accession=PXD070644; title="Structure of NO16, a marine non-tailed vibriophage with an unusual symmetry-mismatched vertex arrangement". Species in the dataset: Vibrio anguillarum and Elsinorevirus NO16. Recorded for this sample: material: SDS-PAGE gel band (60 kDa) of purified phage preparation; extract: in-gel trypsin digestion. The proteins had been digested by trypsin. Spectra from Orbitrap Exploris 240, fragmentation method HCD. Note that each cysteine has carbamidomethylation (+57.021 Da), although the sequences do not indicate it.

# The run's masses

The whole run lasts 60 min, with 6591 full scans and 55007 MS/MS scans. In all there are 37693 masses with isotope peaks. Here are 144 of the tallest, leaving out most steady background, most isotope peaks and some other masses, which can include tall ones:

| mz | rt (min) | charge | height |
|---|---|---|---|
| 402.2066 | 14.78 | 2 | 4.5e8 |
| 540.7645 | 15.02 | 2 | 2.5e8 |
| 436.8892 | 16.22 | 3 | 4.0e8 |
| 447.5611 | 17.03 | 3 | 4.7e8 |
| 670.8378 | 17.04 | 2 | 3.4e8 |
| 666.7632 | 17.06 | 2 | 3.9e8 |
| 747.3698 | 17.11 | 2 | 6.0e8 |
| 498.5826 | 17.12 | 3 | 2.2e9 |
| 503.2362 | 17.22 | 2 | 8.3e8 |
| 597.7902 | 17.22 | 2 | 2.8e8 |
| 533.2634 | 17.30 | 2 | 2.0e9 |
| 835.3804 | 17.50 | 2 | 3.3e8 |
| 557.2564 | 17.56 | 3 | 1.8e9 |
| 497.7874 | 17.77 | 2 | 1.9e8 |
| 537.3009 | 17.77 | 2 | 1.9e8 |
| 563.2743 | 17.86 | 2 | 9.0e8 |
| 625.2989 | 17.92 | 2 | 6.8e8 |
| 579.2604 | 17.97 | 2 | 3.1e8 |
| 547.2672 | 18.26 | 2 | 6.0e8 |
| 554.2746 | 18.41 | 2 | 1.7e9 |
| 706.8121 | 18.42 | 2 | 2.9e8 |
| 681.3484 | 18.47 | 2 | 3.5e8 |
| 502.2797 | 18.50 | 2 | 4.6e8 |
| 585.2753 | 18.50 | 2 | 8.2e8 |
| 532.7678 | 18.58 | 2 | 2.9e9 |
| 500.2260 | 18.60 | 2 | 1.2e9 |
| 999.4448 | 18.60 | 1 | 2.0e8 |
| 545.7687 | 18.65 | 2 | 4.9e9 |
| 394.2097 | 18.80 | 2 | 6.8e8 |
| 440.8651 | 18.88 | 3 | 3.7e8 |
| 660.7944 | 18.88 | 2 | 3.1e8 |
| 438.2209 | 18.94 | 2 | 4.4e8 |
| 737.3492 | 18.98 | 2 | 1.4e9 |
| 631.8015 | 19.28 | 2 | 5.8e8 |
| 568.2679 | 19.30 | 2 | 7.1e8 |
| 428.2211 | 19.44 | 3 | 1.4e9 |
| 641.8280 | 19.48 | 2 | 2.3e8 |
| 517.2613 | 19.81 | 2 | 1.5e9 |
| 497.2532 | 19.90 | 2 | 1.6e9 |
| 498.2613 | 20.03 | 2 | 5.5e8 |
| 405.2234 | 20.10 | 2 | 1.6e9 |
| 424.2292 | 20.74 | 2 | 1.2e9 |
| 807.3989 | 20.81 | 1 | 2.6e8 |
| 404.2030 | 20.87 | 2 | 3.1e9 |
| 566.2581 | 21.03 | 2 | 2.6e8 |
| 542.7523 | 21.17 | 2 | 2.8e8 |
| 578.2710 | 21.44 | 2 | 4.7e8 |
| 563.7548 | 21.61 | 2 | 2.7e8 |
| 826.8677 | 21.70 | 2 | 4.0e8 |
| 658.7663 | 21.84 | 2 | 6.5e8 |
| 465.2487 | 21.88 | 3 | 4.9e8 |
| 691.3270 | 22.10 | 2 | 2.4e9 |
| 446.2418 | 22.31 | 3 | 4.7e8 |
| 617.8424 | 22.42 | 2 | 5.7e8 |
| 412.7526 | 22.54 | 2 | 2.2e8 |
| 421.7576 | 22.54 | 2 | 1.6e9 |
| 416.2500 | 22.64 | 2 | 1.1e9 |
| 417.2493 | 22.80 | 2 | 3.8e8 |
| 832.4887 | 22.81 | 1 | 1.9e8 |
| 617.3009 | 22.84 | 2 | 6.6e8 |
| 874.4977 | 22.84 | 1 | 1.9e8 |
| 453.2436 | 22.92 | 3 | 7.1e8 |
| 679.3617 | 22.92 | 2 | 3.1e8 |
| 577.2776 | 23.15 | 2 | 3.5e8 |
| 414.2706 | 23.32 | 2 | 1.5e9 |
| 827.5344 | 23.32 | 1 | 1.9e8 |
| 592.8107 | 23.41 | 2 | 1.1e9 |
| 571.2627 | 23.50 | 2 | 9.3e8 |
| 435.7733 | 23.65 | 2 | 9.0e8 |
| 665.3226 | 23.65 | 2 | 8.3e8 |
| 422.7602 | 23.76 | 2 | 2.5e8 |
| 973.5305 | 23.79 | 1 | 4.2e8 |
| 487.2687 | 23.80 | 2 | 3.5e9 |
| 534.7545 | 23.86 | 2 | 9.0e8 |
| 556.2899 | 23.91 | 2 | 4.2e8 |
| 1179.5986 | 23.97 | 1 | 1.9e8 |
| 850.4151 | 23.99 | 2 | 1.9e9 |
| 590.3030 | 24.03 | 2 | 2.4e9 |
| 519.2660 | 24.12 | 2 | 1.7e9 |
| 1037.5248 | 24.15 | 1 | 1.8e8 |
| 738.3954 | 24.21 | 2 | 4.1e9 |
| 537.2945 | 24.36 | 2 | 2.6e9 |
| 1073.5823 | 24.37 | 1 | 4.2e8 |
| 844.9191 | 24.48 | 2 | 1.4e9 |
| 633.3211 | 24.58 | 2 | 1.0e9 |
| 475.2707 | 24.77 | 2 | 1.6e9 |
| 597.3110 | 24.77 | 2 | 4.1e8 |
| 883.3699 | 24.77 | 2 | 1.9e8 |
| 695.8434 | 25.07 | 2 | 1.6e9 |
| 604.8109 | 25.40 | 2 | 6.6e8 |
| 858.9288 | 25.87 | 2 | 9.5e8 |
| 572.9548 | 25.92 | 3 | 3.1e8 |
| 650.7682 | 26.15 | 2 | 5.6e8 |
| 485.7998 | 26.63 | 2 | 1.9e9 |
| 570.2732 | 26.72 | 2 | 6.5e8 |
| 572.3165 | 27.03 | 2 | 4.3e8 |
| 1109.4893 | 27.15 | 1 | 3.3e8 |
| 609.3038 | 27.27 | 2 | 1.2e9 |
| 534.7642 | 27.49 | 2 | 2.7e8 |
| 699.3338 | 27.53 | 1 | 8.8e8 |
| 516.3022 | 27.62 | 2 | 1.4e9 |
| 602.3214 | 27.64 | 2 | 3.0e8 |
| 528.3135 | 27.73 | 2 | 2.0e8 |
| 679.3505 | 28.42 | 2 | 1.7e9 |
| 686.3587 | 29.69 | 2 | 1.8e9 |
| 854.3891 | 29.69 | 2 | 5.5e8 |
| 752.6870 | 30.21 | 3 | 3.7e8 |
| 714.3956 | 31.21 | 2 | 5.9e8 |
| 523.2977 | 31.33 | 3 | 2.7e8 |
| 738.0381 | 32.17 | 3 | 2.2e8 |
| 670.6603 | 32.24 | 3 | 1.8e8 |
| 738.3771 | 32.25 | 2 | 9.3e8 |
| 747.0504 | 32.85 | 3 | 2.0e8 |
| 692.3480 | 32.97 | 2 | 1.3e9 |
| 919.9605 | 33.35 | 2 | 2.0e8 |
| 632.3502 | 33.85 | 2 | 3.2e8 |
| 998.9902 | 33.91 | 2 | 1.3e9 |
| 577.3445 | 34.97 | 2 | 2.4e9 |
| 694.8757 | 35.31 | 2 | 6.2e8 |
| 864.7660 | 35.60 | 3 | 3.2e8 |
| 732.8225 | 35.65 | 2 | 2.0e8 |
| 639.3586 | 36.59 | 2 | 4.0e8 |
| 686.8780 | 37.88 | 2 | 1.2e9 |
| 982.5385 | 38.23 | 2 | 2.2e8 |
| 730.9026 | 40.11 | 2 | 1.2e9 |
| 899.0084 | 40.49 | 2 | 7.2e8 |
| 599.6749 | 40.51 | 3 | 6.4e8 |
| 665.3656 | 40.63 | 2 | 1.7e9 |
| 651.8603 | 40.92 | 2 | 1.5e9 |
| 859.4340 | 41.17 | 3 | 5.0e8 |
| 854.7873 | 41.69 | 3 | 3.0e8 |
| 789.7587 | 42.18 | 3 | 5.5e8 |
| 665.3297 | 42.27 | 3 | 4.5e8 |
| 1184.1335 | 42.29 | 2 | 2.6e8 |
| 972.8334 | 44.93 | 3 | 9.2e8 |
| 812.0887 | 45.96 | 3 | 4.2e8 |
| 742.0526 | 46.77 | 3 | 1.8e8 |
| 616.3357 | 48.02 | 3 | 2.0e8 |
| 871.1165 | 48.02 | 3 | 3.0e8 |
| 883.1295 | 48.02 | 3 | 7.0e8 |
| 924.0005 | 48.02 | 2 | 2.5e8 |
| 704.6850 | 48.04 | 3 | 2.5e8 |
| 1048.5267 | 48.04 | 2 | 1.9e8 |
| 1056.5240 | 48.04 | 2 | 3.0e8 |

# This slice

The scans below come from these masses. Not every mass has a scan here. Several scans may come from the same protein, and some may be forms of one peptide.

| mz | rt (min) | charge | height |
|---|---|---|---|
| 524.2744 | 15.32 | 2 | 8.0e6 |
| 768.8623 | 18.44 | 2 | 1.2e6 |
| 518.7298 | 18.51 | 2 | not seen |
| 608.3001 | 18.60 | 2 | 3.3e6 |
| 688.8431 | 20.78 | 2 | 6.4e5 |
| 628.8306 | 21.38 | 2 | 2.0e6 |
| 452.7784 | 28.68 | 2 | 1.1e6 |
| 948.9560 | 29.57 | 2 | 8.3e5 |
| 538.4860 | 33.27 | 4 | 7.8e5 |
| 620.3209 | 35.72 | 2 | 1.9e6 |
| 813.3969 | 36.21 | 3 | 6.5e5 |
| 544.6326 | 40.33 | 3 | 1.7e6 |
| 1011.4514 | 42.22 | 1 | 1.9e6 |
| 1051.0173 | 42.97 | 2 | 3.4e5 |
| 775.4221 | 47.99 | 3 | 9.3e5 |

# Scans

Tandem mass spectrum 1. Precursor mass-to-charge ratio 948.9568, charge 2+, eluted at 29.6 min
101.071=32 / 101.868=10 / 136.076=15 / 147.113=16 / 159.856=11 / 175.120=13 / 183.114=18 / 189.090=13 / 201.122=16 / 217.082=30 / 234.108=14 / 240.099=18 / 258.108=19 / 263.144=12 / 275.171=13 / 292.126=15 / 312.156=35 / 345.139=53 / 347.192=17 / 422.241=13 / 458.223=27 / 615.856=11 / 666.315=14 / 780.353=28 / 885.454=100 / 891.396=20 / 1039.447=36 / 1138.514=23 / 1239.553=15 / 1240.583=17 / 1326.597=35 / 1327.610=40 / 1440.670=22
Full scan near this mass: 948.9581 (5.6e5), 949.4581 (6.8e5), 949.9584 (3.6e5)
Explained peaks:
147.113 → y1
275.171 → y2
422.241 → y3
666.315 → y5
780.353 → y6
1039.447 → y8
1138.514 → y9
1239.553 → y10
1326.597 → y11
201.122 → b2
458.223 → b4
891.396 → y7-NH3
183.114 → b2-H2O
312.156 → b3-H2O
217.082 → internal SE
240.099 → internal EQ-H2O
258.108 → internal EQ
345.139 → internal SEQ
101.071 → immonium Q
1327.610 → y11 13C
Candidate peptides:
1) ISEQLSTVMQNDEFQK - very strong
Protein: Type VI secretion system contractile sheath large subunit (tssC, A0AAW4AG65)

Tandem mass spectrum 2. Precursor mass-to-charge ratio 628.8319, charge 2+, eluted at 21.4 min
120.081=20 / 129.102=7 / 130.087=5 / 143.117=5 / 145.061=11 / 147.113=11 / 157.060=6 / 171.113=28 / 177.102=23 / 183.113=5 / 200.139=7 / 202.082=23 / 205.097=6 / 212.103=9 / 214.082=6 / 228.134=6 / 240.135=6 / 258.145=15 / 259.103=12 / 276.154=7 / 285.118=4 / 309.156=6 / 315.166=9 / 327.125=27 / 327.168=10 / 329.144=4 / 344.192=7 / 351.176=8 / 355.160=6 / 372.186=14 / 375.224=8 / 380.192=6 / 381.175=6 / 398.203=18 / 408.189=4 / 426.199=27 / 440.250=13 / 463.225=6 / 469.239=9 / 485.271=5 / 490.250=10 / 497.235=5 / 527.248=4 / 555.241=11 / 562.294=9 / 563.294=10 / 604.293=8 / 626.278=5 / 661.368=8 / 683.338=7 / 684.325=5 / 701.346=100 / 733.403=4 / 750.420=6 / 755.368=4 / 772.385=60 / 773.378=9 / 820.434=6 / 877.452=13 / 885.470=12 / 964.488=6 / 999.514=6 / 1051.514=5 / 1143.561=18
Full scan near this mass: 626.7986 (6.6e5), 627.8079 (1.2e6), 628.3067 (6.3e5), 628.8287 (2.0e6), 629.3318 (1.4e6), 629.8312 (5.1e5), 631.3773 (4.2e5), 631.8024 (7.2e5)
Explained peaks:
147.113 → y1
276.154 → y2
375.224 → y3
490.250 → y4
604.293 → y5
701.346 → y6
351.176 → y6^2
772.385 → y7
885.470 → y8
999.514 → y9
1143.561 → y11
171.113 → b2
258.145 → b3
372.186 → b4
485.271 → b5
129.102 → y1-H2O
130.087 → y1-NH3
683.338 → y6-H2O
684.325 → y6-NH3
240.135 → b3-H2O
355.160 → b4-NH3
143.117 → a2
344.192 → a4
145.061 → internal GS
200.139 → internal NL-CO
202.082 → internal SN
212.103 → internal PN
228.134 → internal NL
259.103 → internal GSN
315.166 → internal SNL
329.144 → internal NDV
426.199 → internal PNDV
555.241 → internal PNDVE
Candidate peptides:
1) IGSNLAPNDVEK - strong
Protein: Type VI secretion system contractile sheath large subunit (tssC, A0AAW4AG65)

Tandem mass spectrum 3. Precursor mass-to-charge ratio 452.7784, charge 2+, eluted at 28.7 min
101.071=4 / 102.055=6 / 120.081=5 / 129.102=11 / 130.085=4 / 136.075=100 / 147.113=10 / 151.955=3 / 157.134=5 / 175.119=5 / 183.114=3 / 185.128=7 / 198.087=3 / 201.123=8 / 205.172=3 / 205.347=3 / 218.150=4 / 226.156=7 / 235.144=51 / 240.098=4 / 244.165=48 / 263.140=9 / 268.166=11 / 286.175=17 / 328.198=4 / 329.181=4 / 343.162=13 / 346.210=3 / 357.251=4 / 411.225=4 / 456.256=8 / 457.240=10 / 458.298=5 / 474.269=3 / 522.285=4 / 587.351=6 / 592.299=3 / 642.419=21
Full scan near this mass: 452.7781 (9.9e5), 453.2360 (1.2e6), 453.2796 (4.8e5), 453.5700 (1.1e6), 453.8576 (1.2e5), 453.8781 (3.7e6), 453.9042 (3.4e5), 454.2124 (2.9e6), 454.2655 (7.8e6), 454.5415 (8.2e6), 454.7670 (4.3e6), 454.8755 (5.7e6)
Explained peaks:
147.113 → y1
244.165 → y2
357.251 → y3
458.298 → y4
642.419 → y6
263.140 → b2
129.102 → y1-H2O
130.085 → y1-NH3
226.156 → y2-H2O
235.144 → a2
157.134 → internal AL-CO
185.128 → internal AL
268.166 → internal ALT-H2O
286.175 → internal ALT
136.075 → immonium Y
Candidate peptides:
1) YVALTLPK - very strong
Protein: Type VI secretion system contractile sheath large subunit (tssC, A0AAW4AG65)

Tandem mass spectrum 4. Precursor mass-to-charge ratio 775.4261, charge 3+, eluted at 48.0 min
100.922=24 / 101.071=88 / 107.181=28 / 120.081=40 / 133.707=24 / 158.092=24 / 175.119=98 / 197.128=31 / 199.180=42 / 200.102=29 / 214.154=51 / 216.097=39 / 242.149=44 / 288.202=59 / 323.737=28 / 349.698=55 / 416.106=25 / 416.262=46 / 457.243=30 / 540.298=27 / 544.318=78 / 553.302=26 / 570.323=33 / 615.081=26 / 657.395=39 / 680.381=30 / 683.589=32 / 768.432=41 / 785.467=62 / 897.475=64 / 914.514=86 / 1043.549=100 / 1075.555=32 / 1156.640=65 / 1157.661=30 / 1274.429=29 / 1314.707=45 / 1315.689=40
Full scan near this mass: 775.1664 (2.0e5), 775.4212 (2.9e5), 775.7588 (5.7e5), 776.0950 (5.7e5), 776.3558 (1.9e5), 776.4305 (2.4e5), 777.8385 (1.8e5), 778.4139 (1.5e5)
Explained peaks:
175.119 → y1
288.202 → y2
416.262 → y3
544.318 → y4
657.395 → y5
785.467 → y6
914.514 → y7
1043.549 → y8
1156.640 → y9
1314.707 → y11
242.149 → b2
457.243 → b4
570.323 → b5
897.475 → b8
158.092 → y1-NH3
768.432 → y6-NH3
553.302 → b5-NH3
680.381 → b6-H2O
101.071 → a1
214.154 → a2
200.102 → internal QA
216.097 → internal SQ
Candidate peptides:
1) QLSQIQAQISALEEQLQQIR - very strong

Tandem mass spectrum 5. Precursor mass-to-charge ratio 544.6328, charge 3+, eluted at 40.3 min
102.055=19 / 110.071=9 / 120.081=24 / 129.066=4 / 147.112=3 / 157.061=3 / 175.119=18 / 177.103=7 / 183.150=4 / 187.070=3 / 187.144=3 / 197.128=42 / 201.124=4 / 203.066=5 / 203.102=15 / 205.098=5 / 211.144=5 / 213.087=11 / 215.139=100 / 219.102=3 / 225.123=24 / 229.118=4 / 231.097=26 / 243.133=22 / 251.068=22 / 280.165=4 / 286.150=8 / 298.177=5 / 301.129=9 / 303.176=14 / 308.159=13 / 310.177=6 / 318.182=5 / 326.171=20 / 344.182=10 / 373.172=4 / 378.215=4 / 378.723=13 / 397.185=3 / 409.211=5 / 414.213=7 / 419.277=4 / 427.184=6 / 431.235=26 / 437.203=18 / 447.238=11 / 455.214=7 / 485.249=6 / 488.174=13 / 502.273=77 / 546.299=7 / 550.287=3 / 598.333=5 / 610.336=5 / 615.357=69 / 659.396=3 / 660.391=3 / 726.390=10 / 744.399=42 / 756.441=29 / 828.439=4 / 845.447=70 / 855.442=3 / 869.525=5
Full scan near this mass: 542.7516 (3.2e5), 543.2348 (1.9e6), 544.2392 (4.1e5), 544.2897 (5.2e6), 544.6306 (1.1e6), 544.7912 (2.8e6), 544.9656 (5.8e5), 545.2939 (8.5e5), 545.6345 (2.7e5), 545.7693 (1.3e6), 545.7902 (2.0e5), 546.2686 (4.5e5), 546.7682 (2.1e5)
Explained peaks:
147.112 → y1
310.177 → y2
447.238 → y3
546.299 → y4
659.396 → y5
756.441 → y6
378.723 → y6^2
869.525 → y7
243.133 → b2
225.123 → b2-H2O
427.184 → b4-H2O
102.055 → a1
215.139 → a2
318.182 → internal LGF
373.172 → internal SDLG
610.336 → internal PLVHY
110.071 → immonium H
120.081 → immonium F
Candidate peptides:
1) ELSDLGFLPLVHYK via the M+1 peak - very strong
Protein: Type VI secretion system contractile sheath large subunit (tssC, A0AAW4AG65)

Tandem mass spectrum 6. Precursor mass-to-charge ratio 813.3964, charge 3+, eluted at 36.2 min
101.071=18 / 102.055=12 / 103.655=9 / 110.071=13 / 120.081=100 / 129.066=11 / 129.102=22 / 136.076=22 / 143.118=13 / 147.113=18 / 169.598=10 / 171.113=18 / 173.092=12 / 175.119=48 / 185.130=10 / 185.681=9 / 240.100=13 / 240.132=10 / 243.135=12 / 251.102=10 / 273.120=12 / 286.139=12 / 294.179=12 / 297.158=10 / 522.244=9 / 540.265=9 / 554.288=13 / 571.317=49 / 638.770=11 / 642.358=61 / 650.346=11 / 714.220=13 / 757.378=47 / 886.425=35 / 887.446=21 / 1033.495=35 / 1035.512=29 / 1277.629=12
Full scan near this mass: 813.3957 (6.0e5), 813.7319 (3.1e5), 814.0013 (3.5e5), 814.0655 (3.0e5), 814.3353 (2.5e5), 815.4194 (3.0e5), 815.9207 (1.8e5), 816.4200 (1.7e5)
Explained peaks:
175.119 → y1
571.317 → y5
642.358 → y6
757.378 → y7
886.425 → y8
1033.495 → y9
171.113 → b2
286.139 → b3
1035.512 → b9
1277.629 → b11
273.120 → y2-NH3
554.288 → y5-NH3
143.118 → a2
185.130 → internal AI
243.135 → internal EL
101.071 → immonium Q
102.055 → immonium E
120.081 → immonium F
136.076 → immonium Y
Candidate peptides:
1) VADYTKDELLEQFEDAPAIDR - very strong
Protein: Type VI secretion system contractile sheath large subunit (tssC, A0AAW4AG65)

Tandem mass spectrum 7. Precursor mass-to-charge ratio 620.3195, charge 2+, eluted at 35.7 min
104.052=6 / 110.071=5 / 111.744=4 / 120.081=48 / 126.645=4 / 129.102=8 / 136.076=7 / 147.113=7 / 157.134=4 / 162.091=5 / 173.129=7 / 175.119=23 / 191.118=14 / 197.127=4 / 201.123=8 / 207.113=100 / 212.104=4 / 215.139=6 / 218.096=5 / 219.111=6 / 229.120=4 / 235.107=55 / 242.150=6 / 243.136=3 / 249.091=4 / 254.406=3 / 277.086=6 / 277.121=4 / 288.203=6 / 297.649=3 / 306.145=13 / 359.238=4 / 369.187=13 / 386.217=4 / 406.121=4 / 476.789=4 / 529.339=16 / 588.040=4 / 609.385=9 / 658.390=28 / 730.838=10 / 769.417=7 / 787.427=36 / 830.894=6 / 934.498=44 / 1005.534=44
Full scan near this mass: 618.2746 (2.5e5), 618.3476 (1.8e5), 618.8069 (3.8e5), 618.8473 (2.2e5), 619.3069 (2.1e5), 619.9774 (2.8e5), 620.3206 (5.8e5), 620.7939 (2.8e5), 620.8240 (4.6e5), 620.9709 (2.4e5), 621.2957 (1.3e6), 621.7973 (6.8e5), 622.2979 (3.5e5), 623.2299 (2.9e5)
Explained peaks:
175.119 → y1
288.203 → y2
529.339 → y4
658.390 → y5
787.427 → y6
934.498 → y7
1005.534 → y8
235.107 → b2
306.145 → b3
769.417 → y6-H2O
207.113 → a2
191.118 → internal FA-CO
219.111 → internal FA
242.150 → internal LQ
120.081 → immonium F
Candidate peptides:
1) SFAFEELQIR - very strong
Protein: Type VI secretion system contractile sheath large subunit (tssC, A0AAW4AG65)

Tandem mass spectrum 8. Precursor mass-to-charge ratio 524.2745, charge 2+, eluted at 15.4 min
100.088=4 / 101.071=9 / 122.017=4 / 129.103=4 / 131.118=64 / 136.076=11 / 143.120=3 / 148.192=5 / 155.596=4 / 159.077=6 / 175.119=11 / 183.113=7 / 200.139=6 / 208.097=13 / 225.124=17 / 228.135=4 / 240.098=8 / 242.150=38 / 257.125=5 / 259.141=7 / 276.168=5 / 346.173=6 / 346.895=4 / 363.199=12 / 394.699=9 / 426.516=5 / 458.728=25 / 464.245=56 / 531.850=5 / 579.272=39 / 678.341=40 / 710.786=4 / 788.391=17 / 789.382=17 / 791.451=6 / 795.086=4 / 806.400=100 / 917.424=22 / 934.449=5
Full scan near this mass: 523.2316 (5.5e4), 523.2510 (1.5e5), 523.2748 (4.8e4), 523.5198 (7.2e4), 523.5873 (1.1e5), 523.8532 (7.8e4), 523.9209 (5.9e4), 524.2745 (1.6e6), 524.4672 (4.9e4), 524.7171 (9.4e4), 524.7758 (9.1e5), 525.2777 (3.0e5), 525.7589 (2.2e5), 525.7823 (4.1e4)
Explained peaks:
175.119 → y1
276.168 → y2
363.199 → y3
464.245 → y4
579.272 → y5
678.341 → y6
806.400 → y7
934.449 → y8
242.150 → b2
259.141 → y2-NH3
346.173 → y3-NH3
788.391 → y7-H2O
394.699 → y7-H2O^2
917.424 → y8-NH3
458.728 → y8-H2O^2
225.124 → b2-NH3
200.139 → internal QV-CO
228.135 → internal QV
257.125 → internal QQ
101.071 → immonium Q
Candidate peptides:
1) LQQVDTSTR - very strong

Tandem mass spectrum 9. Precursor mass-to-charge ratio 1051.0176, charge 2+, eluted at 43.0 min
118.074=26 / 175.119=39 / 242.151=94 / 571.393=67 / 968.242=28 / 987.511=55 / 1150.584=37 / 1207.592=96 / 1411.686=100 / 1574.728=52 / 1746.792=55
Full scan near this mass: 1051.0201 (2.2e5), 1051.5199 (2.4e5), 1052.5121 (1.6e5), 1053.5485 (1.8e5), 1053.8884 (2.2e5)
Explained peaks:
175.119 → y1
571.393 → y5
987.511 → y9
1150.584 → y10
1207.592 → y11
1411.686 → y13
1574.728 → y14
1746.792 → y16
242.151 → b3
Candidate peptides:
1) GALLGDYGFGYGDEDVALLR - strong
Protein: Type VI secretion system contractile sheath large subunit (tssC, A0AAW4AG65)

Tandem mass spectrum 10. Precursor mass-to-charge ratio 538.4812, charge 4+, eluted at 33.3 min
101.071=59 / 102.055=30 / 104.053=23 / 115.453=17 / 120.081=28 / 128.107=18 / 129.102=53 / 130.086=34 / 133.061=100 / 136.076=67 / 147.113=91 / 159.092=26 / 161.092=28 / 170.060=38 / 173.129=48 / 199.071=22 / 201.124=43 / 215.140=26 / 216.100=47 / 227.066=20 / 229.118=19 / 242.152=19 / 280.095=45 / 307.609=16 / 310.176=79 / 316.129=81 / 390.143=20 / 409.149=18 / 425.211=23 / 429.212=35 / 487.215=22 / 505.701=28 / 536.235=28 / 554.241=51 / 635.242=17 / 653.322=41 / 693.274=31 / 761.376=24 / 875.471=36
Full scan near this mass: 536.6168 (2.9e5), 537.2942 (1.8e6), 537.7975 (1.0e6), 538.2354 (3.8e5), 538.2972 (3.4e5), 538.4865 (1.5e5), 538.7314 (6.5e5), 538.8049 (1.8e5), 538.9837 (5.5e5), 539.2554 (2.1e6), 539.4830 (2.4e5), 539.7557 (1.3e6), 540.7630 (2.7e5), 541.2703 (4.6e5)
Explained peaks: no assignments
Candidate peptides: no peptide assigned

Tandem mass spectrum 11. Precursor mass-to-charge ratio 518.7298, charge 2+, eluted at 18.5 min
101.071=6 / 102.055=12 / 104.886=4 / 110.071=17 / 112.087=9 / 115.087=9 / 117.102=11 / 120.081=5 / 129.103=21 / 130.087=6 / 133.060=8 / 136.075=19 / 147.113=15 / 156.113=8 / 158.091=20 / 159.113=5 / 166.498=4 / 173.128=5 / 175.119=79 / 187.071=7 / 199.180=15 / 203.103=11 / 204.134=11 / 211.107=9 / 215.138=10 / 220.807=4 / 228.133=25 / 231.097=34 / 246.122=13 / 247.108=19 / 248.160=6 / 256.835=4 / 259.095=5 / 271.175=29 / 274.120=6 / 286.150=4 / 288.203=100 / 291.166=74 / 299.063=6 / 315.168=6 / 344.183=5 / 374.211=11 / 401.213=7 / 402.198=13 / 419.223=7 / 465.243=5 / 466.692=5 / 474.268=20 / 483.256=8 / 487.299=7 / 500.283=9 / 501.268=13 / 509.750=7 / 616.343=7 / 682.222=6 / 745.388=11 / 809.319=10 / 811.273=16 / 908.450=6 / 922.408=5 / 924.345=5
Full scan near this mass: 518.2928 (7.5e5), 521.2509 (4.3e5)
Explained peaks: no assignments
Candidate peptides: no reliable match

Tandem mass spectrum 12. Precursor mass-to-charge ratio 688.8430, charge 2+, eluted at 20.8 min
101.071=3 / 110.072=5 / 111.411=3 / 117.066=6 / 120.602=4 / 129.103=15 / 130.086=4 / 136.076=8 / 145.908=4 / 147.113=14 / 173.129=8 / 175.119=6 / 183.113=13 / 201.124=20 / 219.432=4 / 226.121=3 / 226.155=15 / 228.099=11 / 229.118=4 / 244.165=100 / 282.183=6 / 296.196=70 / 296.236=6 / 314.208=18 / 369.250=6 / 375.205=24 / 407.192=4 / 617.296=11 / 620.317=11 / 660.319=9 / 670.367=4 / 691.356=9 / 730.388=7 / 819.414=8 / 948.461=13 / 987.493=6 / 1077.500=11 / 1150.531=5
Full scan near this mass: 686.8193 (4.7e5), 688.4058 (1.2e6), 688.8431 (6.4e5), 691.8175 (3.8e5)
Explained peaks:
407.192 → y4
620.317 → y6
691.356 → y7
819.414 → y8
948.461 → y9
1077.500 → y10
201.124 → b2
183.113 → b2-H2O
282.183 → b3-H2O
173.129 → a2
226.121 → internal PGA
101.071 → immonium Q
136.076 → immonium Y
Candidate peptides:
1) VTVEEQAGRPGAY - very strong
Protein: Type VI secretion system contractile sheath large subunit (tssC, A0AAW4AG65)

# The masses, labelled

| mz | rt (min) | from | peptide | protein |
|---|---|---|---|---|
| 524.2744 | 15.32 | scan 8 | LQQVDTSTR | - |
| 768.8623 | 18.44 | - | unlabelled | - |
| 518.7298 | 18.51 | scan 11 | unlabelled | - |
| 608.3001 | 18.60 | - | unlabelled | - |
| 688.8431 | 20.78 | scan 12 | VTVEEQAGRPGAY | tssC |
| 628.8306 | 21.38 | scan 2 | IGSNLAPNDVEK | tssC |
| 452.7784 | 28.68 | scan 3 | YVALTLPK | tssC |
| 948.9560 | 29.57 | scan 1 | ISEQLSTVMQNDEFQK | tssC |
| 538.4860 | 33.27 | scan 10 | unlabelled | - |
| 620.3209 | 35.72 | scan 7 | SFAFEELQIR | tssC |
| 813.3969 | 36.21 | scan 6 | VADYTKDELLEQFEDAPAIDR | tssC |
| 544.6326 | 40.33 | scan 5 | ELSDLGFLPLVHYK via the M+1 peak | tssC |
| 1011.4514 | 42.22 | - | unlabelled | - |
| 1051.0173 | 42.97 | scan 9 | GALLGDYGFGYGDEDVALLR | tssC |
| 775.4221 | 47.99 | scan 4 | QLSQIQAQISALEEQLQQIR | - |

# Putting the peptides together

- Scans 1, 2, 3, 5, 6, 7, 9 and 12: 8 peptides of Type VI secretion system contractile sheath large subunit (tssC, A0AAW4AG65). These scans cover residues 74-89, 114-134, 155-174, 233-240, 256-265, 345-358, 413-424 and 454-466 of its 493 residues.